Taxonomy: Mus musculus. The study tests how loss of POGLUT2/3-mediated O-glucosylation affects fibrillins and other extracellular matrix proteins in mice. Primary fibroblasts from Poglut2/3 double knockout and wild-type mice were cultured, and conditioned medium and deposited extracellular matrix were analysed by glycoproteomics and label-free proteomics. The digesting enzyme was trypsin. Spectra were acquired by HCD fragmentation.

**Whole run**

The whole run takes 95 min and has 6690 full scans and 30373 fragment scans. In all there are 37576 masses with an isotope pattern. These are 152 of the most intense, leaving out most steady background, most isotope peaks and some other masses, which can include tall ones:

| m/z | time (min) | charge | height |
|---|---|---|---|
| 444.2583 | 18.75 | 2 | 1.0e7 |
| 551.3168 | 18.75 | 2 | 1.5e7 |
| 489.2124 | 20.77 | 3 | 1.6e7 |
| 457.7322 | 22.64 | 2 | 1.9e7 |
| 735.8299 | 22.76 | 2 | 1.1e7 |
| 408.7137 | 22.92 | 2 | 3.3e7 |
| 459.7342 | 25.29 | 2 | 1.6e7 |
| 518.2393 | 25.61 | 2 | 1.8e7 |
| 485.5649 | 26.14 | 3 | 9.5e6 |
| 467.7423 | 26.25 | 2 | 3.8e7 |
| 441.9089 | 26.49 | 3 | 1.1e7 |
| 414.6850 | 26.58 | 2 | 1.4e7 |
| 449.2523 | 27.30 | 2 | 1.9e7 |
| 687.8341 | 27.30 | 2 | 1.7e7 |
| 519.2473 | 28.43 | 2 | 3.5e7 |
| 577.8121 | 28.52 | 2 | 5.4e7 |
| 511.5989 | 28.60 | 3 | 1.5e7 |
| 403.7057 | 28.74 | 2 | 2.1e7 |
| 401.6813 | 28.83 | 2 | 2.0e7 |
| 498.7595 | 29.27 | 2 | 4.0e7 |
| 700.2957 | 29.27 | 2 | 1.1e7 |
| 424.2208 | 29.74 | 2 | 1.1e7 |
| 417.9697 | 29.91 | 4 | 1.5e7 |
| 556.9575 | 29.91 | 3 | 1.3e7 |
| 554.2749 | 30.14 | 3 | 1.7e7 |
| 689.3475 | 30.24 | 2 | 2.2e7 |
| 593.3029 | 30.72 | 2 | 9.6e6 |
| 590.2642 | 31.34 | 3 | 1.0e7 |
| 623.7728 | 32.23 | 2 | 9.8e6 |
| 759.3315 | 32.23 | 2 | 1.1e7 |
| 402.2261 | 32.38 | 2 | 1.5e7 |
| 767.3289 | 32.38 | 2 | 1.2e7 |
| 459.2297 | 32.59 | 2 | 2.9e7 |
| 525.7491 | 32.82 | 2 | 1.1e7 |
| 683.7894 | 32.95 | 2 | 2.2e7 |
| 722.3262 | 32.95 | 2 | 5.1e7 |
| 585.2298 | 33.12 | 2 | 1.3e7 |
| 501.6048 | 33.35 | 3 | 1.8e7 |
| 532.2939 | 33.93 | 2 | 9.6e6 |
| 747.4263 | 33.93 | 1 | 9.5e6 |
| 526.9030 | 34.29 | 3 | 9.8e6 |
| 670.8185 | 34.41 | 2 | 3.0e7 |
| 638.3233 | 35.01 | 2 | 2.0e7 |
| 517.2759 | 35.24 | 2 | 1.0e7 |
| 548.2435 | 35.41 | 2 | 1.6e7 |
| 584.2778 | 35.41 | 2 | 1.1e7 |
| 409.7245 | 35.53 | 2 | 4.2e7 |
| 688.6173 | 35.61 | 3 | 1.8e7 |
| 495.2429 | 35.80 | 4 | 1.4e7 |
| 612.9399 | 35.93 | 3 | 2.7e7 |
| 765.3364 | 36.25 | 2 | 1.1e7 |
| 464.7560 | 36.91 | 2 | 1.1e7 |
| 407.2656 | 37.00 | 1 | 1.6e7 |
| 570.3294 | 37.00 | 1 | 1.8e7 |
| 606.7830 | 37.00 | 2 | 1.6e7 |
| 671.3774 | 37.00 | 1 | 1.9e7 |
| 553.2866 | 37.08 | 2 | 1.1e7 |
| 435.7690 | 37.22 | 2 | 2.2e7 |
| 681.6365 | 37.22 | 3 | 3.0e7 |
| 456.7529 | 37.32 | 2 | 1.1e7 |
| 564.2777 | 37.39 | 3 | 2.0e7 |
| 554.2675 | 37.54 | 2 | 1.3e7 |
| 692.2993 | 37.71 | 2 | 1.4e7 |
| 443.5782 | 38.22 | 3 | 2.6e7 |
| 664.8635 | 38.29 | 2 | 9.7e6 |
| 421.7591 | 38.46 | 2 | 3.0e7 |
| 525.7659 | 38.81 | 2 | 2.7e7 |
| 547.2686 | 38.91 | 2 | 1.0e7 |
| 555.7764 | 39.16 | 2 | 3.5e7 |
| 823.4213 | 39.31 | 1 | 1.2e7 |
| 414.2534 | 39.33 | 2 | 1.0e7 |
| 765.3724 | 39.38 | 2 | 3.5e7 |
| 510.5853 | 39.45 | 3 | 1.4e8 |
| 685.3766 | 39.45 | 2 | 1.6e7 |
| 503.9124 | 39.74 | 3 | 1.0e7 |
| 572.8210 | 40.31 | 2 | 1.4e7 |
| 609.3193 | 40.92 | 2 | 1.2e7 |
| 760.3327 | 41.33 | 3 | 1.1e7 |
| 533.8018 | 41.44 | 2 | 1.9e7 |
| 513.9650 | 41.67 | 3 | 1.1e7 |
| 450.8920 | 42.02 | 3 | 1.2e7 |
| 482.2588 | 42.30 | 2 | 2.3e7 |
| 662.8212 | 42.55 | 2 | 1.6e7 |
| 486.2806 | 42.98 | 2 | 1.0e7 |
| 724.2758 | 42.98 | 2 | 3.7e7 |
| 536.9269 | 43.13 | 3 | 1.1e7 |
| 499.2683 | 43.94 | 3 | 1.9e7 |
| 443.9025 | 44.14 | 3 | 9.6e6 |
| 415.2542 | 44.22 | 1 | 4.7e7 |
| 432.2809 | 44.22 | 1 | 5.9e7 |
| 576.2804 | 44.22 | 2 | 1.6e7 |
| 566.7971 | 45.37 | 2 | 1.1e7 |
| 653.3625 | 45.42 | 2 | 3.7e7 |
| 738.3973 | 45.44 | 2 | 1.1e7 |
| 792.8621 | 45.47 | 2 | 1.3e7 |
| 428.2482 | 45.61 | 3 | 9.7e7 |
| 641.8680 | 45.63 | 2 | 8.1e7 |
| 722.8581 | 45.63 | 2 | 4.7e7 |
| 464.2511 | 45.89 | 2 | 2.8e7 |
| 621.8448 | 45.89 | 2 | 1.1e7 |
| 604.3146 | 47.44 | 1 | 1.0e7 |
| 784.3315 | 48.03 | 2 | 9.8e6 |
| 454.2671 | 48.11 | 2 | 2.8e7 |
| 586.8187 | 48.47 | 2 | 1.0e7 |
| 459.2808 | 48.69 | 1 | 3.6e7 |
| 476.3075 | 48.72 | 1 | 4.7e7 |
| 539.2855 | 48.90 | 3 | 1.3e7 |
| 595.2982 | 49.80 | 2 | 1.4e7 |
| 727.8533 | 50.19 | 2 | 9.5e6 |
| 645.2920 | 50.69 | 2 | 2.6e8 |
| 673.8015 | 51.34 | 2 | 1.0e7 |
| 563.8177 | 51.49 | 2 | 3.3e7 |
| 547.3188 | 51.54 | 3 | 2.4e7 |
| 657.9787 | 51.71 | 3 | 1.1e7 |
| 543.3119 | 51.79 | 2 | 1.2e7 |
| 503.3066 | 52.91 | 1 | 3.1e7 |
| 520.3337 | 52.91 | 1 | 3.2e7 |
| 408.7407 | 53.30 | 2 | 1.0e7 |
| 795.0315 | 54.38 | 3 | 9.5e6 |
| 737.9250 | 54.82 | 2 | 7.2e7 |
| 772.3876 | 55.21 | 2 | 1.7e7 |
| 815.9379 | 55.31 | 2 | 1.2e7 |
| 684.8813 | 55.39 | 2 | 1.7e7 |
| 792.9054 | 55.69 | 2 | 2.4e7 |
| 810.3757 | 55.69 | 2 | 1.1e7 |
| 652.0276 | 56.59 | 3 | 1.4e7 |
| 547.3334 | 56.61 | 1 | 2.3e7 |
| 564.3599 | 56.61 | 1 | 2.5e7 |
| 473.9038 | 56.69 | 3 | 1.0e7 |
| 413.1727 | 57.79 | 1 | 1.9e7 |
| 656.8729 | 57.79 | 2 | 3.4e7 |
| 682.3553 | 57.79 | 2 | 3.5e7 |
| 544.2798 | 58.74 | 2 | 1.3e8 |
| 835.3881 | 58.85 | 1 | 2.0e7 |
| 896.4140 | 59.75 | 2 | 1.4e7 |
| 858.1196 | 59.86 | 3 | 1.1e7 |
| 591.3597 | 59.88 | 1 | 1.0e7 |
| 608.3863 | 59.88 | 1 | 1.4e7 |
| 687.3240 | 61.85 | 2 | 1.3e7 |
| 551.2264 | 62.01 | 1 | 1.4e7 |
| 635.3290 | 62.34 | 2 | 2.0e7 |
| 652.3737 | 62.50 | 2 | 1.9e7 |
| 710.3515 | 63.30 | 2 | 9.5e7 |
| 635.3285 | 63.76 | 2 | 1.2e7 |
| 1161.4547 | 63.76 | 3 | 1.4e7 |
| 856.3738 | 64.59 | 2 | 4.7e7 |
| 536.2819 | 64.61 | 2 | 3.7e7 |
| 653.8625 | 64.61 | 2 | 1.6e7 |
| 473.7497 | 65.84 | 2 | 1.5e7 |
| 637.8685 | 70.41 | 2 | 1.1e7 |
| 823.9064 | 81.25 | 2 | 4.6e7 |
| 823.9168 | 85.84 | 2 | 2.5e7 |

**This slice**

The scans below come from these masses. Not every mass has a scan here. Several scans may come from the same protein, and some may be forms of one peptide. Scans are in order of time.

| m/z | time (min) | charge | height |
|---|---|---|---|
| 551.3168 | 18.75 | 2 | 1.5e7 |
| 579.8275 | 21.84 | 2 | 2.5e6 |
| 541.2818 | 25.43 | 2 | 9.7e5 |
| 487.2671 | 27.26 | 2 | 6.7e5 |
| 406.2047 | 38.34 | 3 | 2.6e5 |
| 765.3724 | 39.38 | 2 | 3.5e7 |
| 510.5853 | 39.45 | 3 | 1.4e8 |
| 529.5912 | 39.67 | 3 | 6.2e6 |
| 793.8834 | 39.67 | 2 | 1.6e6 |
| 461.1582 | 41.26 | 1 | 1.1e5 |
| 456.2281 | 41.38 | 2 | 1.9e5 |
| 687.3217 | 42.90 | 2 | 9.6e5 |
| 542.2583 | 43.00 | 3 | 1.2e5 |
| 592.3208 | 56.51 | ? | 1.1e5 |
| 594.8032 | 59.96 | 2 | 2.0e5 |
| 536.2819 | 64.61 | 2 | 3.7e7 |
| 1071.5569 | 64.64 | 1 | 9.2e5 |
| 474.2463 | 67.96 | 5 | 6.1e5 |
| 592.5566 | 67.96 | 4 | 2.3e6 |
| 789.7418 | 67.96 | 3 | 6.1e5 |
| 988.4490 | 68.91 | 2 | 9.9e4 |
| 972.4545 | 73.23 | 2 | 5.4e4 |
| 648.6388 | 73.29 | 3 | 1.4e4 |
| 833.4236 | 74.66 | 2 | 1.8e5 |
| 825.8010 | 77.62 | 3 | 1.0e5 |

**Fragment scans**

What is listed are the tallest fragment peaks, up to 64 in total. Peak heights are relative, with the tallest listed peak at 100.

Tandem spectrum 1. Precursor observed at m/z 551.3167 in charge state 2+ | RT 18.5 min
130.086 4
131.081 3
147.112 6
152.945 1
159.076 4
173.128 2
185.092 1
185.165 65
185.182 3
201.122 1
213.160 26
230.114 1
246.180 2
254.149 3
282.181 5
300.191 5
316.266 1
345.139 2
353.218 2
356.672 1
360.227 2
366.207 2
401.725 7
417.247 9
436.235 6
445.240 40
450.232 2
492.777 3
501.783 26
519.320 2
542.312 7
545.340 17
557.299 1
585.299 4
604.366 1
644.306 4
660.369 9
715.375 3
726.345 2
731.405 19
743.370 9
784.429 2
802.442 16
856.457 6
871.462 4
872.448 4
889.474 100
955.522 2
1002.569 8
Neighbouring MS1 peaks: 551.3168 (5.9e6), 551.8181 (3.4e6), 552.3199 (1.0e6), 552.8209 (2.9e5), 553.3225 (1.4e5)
Match: VLSAADKGNVK
Est. probability: 99%
Peaks accounted for:
  889.474 y9
  185.165 a2
  445.240 y9^2
  501.783 y10^2
  213.160 b2
  731.405 y7
  545.340 y5
  802.442 y8
  417.247 y4
  660.369 y6
  1002.569 y10
  542.312 precursor-H2O^2
  401.725 y8^2
  436.235 y9-H2O^2
  147.112 y1
  856.457 b9
  300.191 b3
  282.181 b3-H2O
  871.462 y9-H2O
  130.086 y1-NH3
  872.448 y9-NH3
  159.076 internal-SA
  492.777 y10-H2O^2
  131.081 internal-SA-CO
  353.218 b4-H2O
  345.139 internal-SAAD
  360.227 y3
  955.522 b10
  173.128 internal-LS-CO
  366.207 y7^2
  784.429 y8-H2O
  246.180 y2
  201.122 internal-LS
  557.299 b6
  230.114 internal-SAA

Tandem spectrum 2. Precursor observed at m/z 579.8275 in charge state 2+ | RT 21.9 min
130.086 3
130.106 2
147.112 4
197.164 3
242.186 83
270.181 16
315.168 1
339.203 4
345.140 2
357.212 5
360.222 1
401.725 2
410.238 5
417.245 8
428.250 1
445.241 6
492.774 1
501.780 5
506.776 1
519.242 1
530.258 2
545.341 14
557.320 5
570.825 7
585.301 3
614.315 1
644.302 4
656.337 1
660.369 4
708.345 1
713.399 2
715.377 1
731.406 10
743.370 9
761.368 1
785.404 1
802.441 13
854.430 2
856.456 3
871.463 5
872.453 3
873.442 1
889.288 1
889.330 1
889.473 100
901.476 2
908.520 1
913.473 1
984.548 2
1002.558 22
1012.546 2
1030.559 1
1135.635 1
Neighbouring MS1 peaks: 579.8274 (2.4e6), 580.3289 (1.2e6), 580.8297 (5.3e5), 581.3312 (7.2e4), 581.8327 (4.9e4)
Compared with scan 1, the neutral mass is about 57.02 Da heavier. The peaks in common include that scan's y6, y7, y8, y8^2, y9, y9^2, y10 and y10^2. Moved by the same mass: scan 1's b2 to 270.181, b3 to 357.212, b6 to 614.315, b9 to 913.473, b10 to 1012.546.
Match: (+57.02)-VLSAADKGNVK
Est. probability: 60%
Other candidates: something else [40%]
Peaks accounted for:
  889.473 y9
  242.186 a2
  1002.558 y10
  270.181 b2
  545.341 y5
  802.441 y8
  731.406 y7
  417.245 y4
  570.825 precursor-H2O^2
  445.241 y9^2
  501.780 y10^2
  357.212 b3
  871.463 y9-H2O
  410.238 b4-H2O
  147.112 y1
  660.369 y6
  339.203 b3-H2O
  872.453 y9-NH3
  130.086 y1-NH3
  984.548 y10-H2O
  1012.546 b10
  345.140 internal-SAAD
  401.725 y8^2
  713.399 y7-H2O
  913.473 b9
  360.222 y3
  428.250 b4
  315.168 internal-ADK
  492.774 y10-H2O^2
  614.315 b6
  506.776 b10^2

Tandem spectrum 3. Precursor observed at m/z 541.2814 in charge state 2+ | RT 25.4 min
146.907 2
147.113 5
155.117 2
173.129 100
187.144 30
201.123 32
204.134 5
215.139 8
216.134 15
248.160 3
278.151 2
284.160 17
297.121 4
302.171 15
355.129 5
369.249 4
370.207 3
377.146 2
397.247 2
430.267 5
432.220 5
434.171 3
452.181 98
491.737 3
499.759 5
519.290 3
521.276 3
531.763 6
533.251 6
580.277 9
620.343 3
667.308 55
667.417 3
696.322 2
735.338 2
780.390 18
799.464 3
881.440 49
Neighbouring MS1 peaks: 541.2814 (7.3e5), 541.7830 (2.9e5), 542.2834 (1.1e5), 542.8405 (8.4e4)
Match: TVTISKPC(+47.98)GK
Est. probability: 90%
Peaks accounted for:
  173.129 a2
  452.181 y4
  667.308 y6
  881.440 y8
  201.123 b2
  187.144 internal-TI-CO
  780.390 y7
  284.160 b3-H2O
  216.134 internal-SK
  302.171 b3
  580.277 y5
  215.139 internal-TI
  355.129 y3
  147.113 y1
  430.267 internal-TISK
  432.220 y8-H2O^2
  204.134 y2
  434.171 y4-H2O
  397.247 b4-H2O
  377.146 internal-KPC(+47.98)

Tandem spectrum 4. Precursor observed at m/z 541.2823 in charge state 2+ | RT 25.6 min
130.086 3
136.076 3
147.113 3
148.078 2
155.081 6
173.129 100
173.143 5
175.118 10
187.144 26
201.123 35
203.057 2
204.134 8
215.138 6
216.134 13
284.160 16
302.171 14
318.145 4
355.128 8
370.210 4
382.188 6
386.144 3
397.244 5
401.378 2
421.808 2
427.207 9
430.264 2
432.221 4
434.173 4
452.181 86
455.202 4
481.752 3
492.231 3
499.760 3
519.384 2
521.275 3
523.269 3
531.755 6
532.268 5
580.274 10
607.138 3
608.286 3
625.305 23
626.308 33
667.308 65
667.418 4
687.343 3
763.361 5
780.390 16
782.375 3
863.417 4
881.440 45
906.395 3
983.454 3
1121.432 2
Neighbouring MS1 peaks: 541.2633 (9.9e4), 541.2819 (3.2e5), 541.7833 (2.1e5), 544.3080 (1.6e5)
Same precursor as scan 3 and at about the same time. The peaks in common include scan 3's y1, y2, y3, y4, y5, y6, y7 and y8.
Match: TVTISKPC(+47.98)GK
Est. probability: 90%
Peaks accounted for:
  173.129 a2
  452.181 y4
  667.308 y6
  881.440 y8
  201.123 b2
  187.144 internal-TI-CO
  780.390 y7
  284.160 b3-H2O
  302.171 b3
  216.134 internal-SK
  580.274 y5
  355.128 y3
  204.134 y2
  215.138 internal-TI
  382.188 y7-NH3^2
  763.361 y7-NH3
  397.244 b4-H2O
  434.173 y4-H2O
  432.221 y8-H2O^2
  147.113 y1
  130.086 y1-NH3
  481.752 y9-H2O^2
  430.264 internal-TISK

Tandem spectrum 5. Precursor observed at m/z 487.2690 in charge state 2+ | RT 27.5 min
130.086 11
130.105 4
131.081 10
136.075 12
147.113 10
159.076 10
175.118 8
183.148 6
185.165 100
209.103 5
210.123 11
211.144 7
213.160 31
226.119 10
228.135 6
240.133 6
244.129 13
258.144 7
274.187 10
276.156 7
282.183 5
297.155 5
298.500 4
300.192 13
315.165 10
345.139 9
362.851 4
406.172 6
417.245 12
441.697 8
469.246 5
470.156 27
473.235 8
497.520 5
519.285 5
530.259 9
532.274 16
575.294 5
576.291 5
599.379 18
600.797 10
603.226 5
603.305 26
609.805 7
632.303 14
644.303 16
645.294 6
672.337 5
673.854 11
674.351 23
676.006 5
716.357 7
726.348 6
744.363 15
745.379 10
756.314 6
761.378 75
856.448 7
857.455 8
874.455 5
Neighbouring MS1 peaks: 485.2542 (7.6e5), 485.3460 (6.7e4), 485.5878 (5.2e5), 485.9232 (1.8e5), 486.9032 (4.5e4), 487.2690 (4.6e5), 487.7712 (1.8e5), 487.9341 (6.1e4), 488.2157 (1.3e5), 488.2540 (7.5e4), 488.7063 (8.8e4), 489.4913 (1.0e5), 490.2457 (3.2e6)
Relative to scan 1, this peptide measures about 128.10 Da lighter. Recurring here: scan 1's b2, b3 and b9. Shifted by that mass: scan 1's y5 to 417.245 (y4 here), y6 to 532.274 (y5 here), y7 to 603.305 (y6 here), y8 to 674.351 (y7 here), y9 to 761.378 (y8 here).
Match: VLSAADKGNV
Est. probability: 99%
Peaks accounted for:
  185.165 a2
  761.378 y8
  213.160 b2
  603.305 y6
  674.351 y7
  532.274 y5
  744.363 y8-NH3
  244.129 internal-DK
  300.192 b3
  417.245 y4
  131.081 internal-SA-CO
  159.076 internal-SA
  315.165 internal-ADK
  345.139 internal-SAAD
  856.448 b9
  282.183 b3-H2O
  874.455 y9

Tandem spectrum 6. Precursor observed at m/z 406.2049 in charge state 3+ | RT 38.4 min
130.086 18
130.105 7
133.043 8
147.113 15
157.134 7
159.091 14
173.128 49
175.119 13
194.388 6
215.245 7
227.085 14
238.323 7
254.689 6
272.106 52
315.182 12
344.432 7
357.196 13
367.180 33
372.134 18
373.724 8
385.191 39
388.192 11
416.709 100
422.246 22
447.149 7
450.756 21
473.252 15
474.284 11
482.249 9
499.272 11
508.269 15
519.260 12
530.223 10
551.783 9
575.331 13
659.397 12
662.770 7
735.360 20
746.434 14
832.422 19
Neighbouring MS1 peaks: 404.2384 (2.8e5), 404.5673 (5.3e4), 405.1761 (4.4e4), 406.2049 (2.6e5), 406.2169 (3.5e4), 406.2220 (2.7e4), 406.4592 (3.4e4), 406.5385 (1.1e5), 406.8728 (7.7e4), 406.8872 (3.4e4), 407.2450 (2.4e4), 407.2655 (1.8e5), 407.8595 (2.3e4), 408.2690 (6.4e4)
Match: C(+39.99)KIPC(+57.02)NWKK
Est. probability: 75%
Other candidates: something else [25%]
Peaks accounted for:
  416.709 y6^2
  272.106 b2
  385.191 b3
  367.180 b3-H2O
  735.360 y5
  832.422 y6
  372.134 internal-PC(+57.02)N
  130.086 y1-NH3
  147.113 y1
  473.252 y7^2
  159.091 W immonium
  575.331 y4
  357.196 a3
  315.182 internal-WK
  499.272 internal-KIPC(+57.02)
  482.249 b4
  133.043 C(cam) immonium

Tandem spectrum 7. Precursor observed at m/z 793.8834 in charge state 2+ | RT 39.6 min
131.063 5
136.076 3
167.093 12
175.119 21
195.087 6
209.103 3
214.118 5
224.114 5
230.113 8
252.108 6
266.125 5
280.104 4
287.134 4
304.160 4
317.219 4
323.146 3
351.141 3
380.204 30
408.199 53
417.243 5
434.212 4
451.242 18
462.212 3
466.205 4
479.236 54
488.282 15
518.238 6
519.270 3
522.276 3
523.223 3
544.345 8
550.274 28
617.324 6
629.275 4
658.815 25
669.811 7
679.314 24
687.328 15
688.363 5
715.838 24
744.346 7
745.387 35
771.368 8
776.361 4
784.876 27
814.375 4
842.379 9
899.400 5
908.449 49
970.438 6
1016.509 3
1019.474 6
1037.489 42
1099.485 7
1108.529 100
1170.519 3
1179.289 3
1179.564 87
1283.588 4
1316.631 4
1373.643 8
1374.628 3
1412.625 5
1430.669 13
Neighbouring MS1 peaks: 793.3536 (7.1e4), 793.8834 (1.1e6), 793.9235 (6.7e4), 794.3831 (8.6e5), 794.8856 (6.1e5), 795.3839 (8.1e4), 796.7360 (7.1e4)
Match: (+57.02)-VGGHAAEYGAEALER
Est. probability: 85%
Other candidates: something else [15%]
Peaks accounted for:
  1108.529 y10
  1179.564 y11
  479.236 b5
  408.199 b4
  908.449 y8
  1037.489 y9
  745.387 y7
  380.204 a4
  550.274 b6
  784.876 precursor-H2O^2
  658.815 y12^2
  715.838 y14^2
  679.314 b7
  175.119 y1
  451.242 a5
  687.328 y13^2
  488.282 y4
  1430.669 y14
  167.093 internal-GH-CO
  842.379 b8
  1373.643 y13
  1099.485 b11
  195.087 internal-GH
  252.108 internal-GGH
  617.324 y5
  970.438 b10
  1019.474 y9-H2O
  214.118 b2
  417.243 y3
  688.363 y6
  899.400 b9
  266.125 internal-GHA
  1316.631 y12
  1283.588 b13
  287.134 y2-NH3
  304.160 y2
  209.103 internal-HA
  522.276 a6
  1170.519 b12
  136.076 Y immonium
  323.146 internal-GGHA

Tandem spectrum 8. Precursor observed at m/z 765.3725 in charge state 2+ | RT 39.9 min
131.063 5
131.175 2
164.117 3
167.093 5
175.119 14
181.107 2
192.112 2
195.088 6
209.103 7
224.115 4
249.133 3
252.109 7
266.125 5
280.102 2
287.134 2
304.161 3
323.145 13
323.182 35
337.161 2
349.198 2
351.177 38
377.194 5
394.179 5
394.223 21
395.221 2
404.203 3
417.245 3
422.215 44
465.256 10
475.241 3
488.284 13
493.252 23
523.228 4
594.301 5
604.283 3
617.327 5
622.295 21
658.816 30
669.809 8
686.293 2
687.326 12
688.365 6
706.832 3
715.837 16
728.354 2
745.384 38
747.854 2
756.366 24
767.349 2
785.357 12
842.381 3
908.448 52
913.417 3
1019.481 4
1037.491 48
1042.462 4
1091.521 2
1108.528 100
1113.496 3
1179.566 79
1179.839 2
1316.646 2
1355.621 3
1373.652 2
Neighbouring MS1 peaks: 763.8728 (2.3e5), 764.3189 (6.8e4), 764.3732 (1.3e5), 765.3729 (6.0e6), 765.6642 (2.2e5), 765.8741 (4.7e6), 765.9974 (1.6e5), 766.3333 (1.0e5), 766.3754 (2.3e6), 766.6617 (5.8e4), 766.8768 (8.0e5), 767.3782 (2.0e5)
Compared with scan 7, this peptide measures about 57.02 Da lighter. The peaks in common include that scan's y8, y9, y10, y11, y12^2, y13, y13^2 and y14^2. Shifted by that mass: that scan's b4 to 351.177, b5 to 422.215, b6 to 493.252, b7 to 622.295, b8 to 785.357.
Match: VGGHAAEYGAEALER
Est. probability: 99%
Peaks accounted for:
  1108.528 y10
  1179.566 y11
  908.448 y8
  1037.491 y9
  422.215 b5
  745.384 y7
  351.177 b4
  323.182 a4
  658.816 y12^2
  756.366 precursor-H2O^2
  493.252 b6
  622.295 b7
  394.223 a5
  715.837 y14^2
  175.119 y1
  488.284 y4
  323.145 internal-GGHA
  785.357 b8
  687.326 y13^2
  465.256 a6
  209.103 internal-HA
  252.109 internal-GGH
  195.088 internal-GH
  688.365 y6
  266.125 internal-GHA
  617.327 y5
  594.301 a7
  167.093 internal-GH-CO
  1019.481 y9-H2O
  1042.462 b11
  304.161 y2
  417.245 y3
  475.241 b6-H2O
  604.283 b7-H2O
  913.417 b10
  1355.621 b14
  1113.496 b12
  404.203 b5-H2O
  842.381 b9
  706.832 y14-H2O^2
  181.107 internal-HA-CO
  728.354 y7-NH3
  337.161 internal-GHAA
  287.134 y2-NH3
  767.349 b8-H2O
  1373.652 y13

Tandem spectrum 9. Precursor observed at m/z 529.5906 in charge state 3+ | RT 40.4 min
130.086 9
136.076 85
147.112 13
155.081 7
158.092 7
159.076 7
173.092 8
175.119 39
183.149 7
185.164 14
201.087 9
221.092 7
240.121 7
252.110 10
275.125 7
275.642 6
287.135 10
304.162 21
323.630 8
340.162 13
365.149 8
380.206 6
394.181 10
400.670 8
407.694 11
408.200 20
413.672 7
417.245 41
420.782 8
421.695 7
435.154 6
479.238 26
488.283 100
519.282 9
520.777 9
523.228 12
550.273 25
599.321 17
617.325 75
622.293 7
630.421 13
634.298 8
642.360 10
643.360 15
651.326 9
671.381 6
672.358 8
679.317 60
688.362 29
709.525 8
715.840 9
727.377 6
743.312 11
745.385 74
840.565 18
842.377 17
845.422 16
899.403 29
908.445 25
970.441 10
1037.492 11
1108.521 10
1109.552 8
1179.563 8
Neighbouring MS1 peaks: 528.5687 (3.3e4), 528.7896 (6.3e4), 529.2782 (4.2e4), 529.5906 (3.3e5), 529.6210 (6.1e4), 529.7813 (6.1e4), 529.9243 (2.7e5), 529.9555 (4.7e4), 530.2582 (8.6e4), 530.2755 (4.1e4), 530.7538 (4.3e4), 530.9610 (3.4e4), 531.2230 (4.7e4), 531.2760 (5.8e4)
Same neutral mass as scan 7, in a different charge state. Shared peaks include scan 7's y5, y6, y7, y8, y9, y10, y11 and y14^2.
Match: (+57.02)-VGGHAAEYGAEALER
Est. probability: 60%
Other candidates: VGGH(+57.02)AAEYGAEALER [10%]; something else [30%]
Localization is not certain.
Peaks accounted for under the best match:
  488.283 y4
  136.076 Y immonium
  617.325 y5
  745.385 y7
  679.317 b7
  417.245 y3
  175.119 y1
  688.362 y6
  899.403 b9
  479.238 b5
  550.273 b6
  908.445 y8
  304.162 y2
  408.200 b4
  842.377 b8
  599.321 y5-H2O
  340.162 b7^2
  1037.492 y9
  970.441 b10
  287.135 y2-NH3
  252.110 internal-GGH
  1108.521 y10
  201.087 internal-AE
  651.326 a7
  715.840 y14^2
  173.092 internal-AE-CO
  1179.563 y11
  421.695 b8^2
  158.092 y1-NH3
  221.092 internal-YG
  240.121 b5^2
  275.642 b6^2
  727.377 y7-H2O
  380.206 a4

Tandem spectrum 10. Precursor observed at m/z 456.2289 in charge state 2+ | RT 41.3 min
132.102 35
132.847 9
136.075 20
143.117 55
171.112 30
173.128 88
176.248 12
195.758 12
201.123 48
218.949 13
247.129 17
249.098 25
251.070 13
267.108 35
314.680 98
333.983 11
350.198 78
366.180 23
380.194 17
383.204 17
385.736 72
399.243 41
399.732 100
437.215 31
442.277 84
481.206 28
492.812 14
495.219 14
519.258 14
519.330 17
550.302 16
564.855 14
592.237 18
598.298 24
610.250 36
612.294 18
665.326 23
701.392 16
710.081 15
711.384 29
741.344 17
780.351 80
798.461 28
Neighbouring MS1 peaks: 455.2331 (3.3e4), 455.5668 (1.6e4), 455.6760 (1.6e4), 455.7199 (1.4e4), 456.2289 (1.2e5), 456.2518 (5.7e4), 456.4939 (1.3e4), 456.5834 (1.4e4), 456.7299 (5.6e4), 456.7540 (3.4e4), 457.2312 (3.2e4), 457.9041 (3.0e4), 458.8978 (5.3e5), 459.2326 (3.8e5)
Match: AVEHLDDL
Est. probability: 99%
Peaks accounted for:
  780.351 b7
  143.117 a2
  132.102 y1
  437.215 b4
  171.112 b2
  481.206 internal-HLDD
  665.326 b6
  612.294 y5
  741.344 y6
  247.129 y2
  380.194 internal-EHL
  550.302 b5
  495.219 internal-EHLD

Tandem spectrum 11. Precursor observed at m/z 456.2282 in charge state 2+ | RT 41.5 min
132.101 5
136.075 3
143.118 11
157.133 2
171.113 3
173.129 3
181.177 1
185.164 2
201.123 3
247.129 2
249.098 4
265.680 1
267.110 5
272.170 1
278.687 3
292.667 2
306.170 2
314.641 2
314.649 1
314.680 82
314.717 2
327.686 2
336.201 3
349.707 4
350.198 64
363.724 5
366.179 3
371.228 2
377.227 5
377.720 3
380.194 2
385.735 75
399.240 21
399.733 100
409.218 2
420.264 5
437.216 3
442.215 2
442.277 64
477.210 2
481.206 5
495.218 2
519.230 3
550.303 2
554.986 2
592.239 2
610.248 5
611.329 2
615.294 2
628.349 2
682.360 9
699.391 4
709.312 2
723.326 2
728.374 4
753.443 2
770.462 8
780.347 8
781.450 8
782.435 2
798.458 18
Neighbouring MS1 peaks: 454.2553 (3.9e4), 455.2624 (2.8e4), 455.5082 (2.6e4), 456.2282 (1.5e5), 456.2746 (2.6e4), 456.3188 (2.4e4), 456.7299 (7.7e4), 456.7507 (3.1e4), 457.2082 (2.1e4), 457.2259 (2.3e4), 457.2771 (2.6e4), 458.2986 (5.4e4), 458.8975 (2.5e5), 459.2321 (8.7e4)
The same precursor as scan 10 and at about the same time. Shared peaks include that scan's b2, b4, b5, b7, y1 and y2.
Match: AVEHLDDL
Est. probability: 60%
Other candidates: something else [40%]
Peaks accounted for:
  143.118 a2
  780.347 b7
  132.101 y1
  171.113 b2
  437.216 b4
  550.303 b5
  409.218 a4
  247.129 y2
  723.326 y6-H2O

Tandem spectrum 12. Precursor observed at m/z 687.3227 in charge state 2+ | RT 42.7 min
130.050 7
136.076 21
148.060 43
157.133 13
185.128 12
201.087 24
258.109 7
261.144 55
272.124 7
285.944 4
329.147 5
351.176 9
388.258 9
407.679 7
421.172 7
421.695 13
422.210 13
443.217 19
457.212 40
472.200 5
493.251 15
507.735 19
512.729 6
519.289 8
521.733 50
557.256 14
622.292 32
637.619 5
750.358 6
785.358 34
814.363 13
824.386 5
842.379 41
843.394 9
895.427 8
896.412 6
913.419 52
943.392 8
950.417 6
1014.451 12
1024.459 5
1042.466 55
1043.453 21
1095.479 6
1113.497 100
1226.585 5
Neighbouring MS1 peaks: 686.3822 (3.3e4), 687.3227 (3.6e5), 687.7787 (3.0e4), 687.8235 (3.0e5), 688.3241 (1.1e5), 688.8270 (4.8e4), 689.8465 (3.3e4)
Compared with scan 8, this peptide measures about 156.10 Da lighter. The peaks in common include that scan's b5, b6, b7, b8, b9, b10, b11 and b12. Shifted by that mass: scan 8's y2 to 148.060 (y1 here), y3 to 261.144 (y2 here).
Match: VGGHAAEYGAEALE
Est. probability: 99%
Peaks accounted for:
  1113.497 b12
  261.144 y2
  1042.466 b11
  913.419 b10
  521.733 b11^2
  148.060 y1
  842.379 b9
  457.212 b10^2
  785.358 b8
  622.292 b7
  201.087 internal-AE
  136.076 Y immonium
  443.217 y4-H2O
  493.251 b6
  557.256 b12^2
  422.210 b5
  157.133 internal-AL-CO
  421.695 b9^2
  185.128 internal-AL
  351.176 b4
  258.109 internal-GAE
  272.124 internal-AAE
  421.172 internal-AEYG
  130.050 y1-H2O
  512.729 b11-H2O^2
  1095.479 b12-H2O
  1226.585 b13
  1024.459 b11-H2O
  329.147 internal-GAEA

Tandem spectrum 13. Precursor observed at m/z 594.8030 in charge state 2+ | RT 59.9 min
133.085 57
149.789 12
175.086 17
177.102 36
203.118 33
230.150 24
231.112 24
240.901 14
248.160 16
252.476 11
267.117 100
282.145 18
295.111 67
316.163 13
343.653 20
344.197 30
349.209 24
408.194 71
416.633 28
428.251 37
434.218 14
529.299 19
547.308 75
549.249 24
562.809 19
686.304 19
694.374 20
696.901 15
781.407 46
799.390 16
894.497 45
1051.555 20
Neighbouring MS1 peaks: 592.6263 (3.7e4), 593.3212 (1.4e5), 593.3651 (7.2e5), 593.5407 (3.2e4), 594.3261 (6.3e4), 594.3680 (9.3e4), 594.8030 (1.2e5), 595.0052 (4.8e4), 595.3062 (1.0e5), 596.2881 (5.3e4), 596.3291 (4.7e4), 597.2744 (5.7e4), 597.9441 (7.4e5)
Match: M(+15.99)FLSFPTTKT
Est. probability: 99%
Peaks accounted for:
  267.117 a2
  547.308 y5
  408.194 b3
  295.111 b2
  781.407 y7
  894.497 y8
  428.251 internal-PTTK
  344.197 b3-CH4SO
  231.112 b2-CH4SO
  230.150 y2-H2O
  349.209 y3
  694.374 y6
  529.299 y5-H2O
  248.160 y2

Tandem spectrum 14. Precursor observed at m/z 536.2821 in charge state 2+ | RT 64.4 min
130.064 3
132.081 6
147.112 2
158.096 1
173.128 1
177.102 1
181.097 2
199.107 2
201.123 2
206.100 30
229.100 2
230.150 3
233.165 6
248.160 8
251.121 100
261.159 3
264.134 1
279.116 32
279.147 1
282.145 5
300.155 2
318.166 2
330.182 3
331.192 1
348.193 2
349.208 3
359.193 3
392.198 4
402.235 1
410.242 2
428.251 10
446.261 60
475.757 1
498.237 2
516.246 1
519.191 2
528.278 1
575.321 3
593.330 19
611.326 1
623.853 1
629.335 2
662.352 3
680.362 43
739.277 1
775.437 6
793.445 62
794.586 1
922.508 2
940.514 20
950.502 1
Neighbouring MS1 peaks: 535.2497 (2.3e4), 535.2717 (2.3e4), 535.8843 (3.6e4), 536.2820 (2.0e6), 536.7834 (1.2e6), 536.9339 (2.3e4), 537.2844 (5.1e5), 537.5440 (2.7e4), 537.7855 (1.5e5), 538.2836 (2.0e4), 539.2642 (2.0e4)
Match: MFLSFPTTK
Est. probability: 99%
Peaks accounted for:
  251.121 a2
  793.445 y7
  446.261 y4
  680.362 y6
  279.116 b2
  940.514 y8
  593.330 y5
  428.251 y4-H2O
  248.160 y2
  775.437 y7-H2O
  233.165 internal-FL-CO
  282.145 internal-PTT-H2O
  392.198 b3
  330.182 internal-FLS-H2O
  662.352 y6-H2O
  349.208 y3
  575.321 y5-H2O
  261.159 internal-FL
  230.150 y2-H2O
  199.107 internal-PT
  181.097 internal-PT-H2O
  300.155 internal-PTT
  348.193 internal-FLS
  201.123 internal-LS
  922.508 y8-H2O
  147.112 y1
  173.128 internal-LS-CO

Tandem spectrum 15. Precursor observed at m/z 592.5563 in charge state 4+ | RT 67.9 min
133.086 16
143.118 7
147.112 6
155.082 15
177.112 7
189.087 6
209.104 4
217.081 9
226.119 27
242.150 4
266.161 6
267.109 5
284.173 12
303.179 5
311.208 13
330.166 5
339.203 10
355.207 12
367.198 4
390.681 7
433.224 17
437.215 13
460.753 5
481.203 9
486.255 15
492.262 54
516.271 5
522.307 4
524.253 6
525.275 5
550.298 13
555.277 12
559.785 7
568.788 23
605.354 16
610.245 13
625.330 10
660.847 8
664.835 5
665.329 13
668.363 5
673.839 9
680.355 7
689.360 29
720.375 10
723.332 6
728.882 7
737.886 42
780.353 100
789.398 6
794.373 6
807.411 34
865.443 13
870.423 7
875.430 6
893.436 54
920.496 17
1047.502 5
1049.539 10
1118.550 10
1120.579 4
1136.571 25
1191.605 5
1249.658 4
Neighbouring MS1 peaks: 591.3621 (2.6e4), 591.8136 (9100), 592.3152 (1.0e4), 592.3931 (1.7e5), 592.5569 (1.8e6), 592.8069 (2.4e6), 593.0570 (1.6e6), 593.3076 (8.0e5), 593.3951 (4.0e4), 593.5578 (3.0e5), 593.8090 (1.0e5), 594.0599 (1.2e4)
Relative to scan 10, the neutral mass is about 1455.75 Da heavier. Shared peaks include that scan's b4, b5, b6 and b7.
Match: AVEHLDDLPGALSELSDLHAHK
Est. probability: 99%
Peaks accounted for:
  780.353 b7
  893.436 b8
  492.262 y4
  737.886 y14^2
  807.411 y7
  689.360 y13^2
  226.119 internal-PGA
  1136.571 y10
  568.788 y10^2
  920.496 y8
  605.354 y5
  155.082 internal-PG
  550.298 b5
  437.215 b4
  865.443 a8
  665.329 b6
  355.207 y3
  284.173 y2
  555.277 internal-PGALSE
  339.203 internal-LPGA
  1118.550 b11
  625.330 y11^2
  720.375 y6
  1049.539 y9
  217.081 internal-SE
  481.203 internal-HLDD
  660.847 y12^2
  559.785 b11^2
  143.118 a2
  680.355 y13-H2O^2
  390.681 b7^2
  728.882 y14-H2O^2
  524.253 b10^2
  147.112 y1
  189.087 internal-SE-CO
  875.430 b8-H2O
  266.161 y2-H2O
  789.398 y7-H2O
  330.166 internal-LSE
  460.753 y8^2
  267.109 internal-EH
  1047.502 b10
  525.275 y9^2
  303.179 y5^2
  516.271 y9-H2O^2
  522.307 a5
  242.150 internal-GAL
  1249.658 y11
  209.104 internal-HA

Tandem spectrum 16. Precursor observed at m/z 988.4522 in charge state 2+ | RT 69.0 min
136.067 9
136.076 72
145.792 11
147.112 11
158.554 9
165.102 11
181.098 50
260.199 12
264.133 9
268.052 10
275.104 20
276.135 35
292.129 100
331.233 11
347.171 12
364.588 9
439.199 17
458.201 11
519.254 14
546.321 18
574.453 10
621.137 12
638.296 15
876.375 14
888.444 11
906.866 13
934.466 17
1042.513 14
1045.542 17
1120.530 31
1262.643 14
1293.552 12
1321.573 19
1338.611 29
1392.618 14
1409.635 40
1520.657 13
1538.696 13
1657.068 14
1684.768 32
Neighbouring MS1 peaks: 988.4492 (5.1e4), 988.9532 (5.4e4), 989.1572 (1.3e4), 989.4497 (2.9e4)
Match: YQFQAW(+31.99)GEC(+57.02)DLNTALK
Est. probability: 90%
Peaks accounted for:
  292.129 b2
  136.076 Y immonium
  1409.635 y12
  276.135 internal-QF
  1684.768 y14
  1120.530 y10
  1338.611 y11
  275.104 b2-NH3
  1321.573 y11-NH3
  546.321 y5
  439.199 b3
  934.466 y8
  638.296 b5
  1392.618 y12-NH3
  1520.657 y13-NH3
  260.199 y2
  347.171 internal-FQA
  331.233 y3
  147.112 y1
  264.133 a2

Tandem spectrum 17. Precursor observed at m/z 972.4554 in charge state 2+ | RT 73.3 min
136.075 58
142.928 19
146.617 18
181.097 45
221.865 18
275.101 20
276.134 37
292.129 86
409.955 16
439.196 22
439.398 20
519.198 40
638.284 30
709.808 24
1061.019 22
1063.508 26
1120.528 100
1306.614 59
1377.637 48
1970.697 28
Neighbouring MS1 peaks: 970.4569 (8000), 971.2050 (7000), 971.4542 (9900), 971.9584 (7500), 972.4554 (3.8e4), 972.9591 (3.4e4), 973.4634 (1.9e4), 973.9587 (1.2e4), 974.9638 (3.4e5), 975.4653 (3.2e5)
Relative to scan 16, this peptide measures about 31.99 Da lighter. Shared peaks include that scan's b2, b3, b5 and y10. Shifted by that mass: scan 16's y11 to 1306.614, y12 to 1377.637.
Match: YQFQAWGEC(+57.02)DLNTALK
Est. probability: 90%
Peaks accounted for:
  1120.528 y10
  292.129 b2
  1306.614 y11
  136.075 Y immonium
  1377.637 y12
  276.134 internal-QF
  638.284 b5
  1063.508 y9
  439.196 b3
  275.101 b2-NH3

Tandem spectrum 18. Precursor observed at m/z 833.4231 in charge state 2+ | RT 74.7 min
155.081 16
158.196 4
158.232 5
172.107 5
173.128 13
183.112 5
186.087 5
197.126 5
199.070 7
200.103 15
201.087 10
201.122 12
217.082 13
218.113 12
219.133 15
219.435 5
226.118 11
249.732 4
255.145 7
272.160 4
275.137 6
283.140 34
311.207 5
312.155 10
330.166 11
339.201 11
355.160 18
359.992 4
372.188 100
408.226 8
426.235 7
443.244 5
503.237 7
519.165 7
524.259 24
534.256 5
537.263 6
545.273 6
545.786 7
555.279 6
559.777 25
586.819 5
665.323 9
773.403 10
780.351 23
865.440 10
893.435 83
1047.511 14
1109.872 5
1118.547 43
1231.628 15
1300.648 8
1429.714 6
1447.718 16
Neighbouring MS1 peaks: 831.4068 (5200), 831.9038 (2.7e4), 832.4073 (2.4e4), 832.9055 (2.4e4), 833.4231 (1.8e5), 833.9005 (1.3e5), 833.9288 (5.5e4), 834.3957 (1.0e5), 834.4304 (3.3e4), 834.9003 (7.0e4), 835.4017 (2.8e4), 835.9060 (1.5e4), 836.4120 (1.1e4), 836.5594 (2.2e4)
Relative to scan 15, this peptide measures about 701.36 Da lighter. Recurring here: that scan's b6, b7, b8, b10, b10^2, b11 and b11^2. Moved by the same mass: scan 15's y8 to 219.133 (y2 here).
Match: AVEHLDDLPGALSELS
Est. probability: 90%
Peaks accounted for:
  893.435 b8
  1118.547 b11
  559.777 b11^2
  524.259 b10^2
  780.351 b7
  155.081 internal-PG
  219.133 y2
  1231.628 b12
  1047.511 b10
  217.082 internal-SE
  201.122 y2-H2O
  226.118 internal-PGA
  330.166 y3-H2O
  339.201 internal-LPGA
  773.403 y8
  865.440 a8
  665.323 b6
  1300.648 b13-H2O
  426.235 internal-PGALS
  199.070 internal-SE-H2O
  555.279 internal-PGALSE
  272.160 a3

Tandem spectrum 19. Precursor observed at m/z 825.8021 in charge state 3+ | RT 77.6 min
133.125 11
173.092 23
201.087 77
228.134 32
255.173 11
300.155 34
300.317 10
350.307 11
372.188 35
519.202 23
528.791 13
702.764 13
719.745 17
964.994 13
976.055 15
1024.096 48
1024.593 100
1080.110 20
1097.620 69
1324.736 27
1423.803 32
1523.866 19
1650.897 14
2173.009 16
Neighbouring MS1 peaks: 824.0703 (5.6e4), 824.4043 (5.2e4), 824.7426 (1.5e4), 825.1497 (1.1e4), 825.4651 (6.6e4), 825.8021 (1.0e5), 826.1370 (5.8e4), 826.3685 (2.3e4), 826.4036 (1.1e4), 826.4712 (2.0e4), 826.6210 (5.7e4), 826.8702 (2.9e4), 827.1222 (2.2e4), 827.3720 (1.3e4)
Match: VQTPLLRATVASSSQKFQDLGVK as its M+2 isotope
Est. probability: 55%
Other candidates: something else [45%]
Peaks accounted for:
  1024.593 y19^2
  228.134 b2
  1324.736 b13
  1650.897 b16-NH3

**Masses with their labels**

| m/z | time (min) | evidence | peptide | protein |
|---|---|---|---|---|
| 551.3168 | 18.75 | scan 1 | VLSAADKGNVK | HBA of Bos taurus (or a close relative), a contaminant |
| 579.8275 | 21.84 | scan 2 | (+57.02)-VLSAADKGNVK (uncertain) | HBA of Bos taurus (or a close relative), a contaminant, if the peptide is right |
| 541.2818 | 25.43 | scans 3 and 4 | TVTISKPC(+47.98)GK | Ptn |
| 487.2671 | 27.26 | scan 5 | VLSAADKGNV | HBA of Bos taurus (or a close relative), a contaminant |
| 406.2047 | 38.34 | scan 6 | C(+39.99)KIPC(+57.02)NWKK (uncertain) | Ptn, if the peptide is right |
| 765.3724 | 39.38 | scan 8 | VGGHAAEYGAEALER | HBA of Bos taurus (or a close relative), a contaminant |
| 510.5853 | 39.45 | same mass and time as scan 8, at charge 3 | VGGHAAEYGAEALER | HBA of Bos taurus (or a close relative), a contaminant |
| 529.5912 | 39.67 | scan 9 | (+57.02)-VGGHAAEYGAEALER (uncertain) | HBA of Bos taurus (or a close relative), a contaminant, if the peptide is right |
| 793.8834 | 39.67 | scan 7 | (+57.02)-VGGHAAEYGAEALER | HBA of Bos taurus (or a close relative), a contaminant |
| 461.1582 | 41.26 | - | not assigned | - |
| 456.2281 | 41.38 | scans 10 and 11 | AVEHLDDL | HBA of Bos taurus (or a close relative), a contaminant |
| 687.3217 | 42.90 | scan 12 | VGGHAAEYGAEALE | HBA of Bos taurus (or a close relative), a contaminant |
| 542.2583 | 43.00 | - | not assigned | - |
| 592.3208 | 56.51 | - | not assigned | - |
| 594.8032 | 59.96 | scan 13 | M(+15.99)FLSFPTTKT | HBA of Bos taurus (or a close relative), a contaminant |
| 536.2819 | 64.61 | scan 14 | MFLSFPTTK | HBA of Bos taurus (or a close relative), a contaminant |
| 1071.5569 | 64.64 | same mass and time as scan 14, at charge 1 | MFLSFPTTK | HBA of Bos taurus (or a close relative), a contaminant |
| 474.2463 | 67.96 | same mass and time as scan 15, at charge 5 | AVEHLDDLPGALSELSDLHAHK | HBA of Bos taurus (or a close relative), a contaminant |
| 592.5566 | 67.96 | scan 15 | AVEHLDDLPGALSELSDLHAHK | HBA of Bos taurus (or a close relative), a contaminant |
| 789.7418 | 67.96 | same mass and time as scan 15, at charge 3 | AVEHLDDLPGALSELSDLHAHK | HBA of Bos taurus (or a close relative), a contaminant |
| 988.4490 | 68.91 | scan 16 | YQFQAW(+31.99)GEC(+57.02)DLNTALK | Ptn |
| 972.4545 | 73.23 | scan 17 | YQFQAWGEC(+57.02)DLNTALK | Ptn |
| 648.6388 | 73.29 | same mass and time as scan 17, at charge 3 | YQFQAWGEC(+57.02)DLNTALK | Ptn |
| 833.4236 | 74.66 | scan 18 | AVEHLDDLPGALSELS | HBA of Bos taurus (or a close relative), a contaminant |
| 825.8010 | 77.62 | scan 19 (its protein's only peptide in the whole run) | VQTPLLRATVASSSQKFQDLGVK as its M+2 isotope (uncertain) | Septin9, if the peptide is right (rests on one peptide) |

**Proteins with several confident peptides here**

- Scans 1, 5, 7, 8, 10, 12, 13, 14, 15 and 18: 9 peptides of Hemoglobin subunit alpha (HBA, P01966, Bos taurus), a common contaminant. These scans cover residues 2-12, 18-42 and 70-91 of its 142 residues. Scans 2, 9 and 11 may belong here too.
- Scans 3, 4, 16 and 17: 2 peptides of Pleiotrophin (Ptn, P63089). These scans cover residues 101-116 and 134-143 of its 168 residues. Scan 6 may belong here too.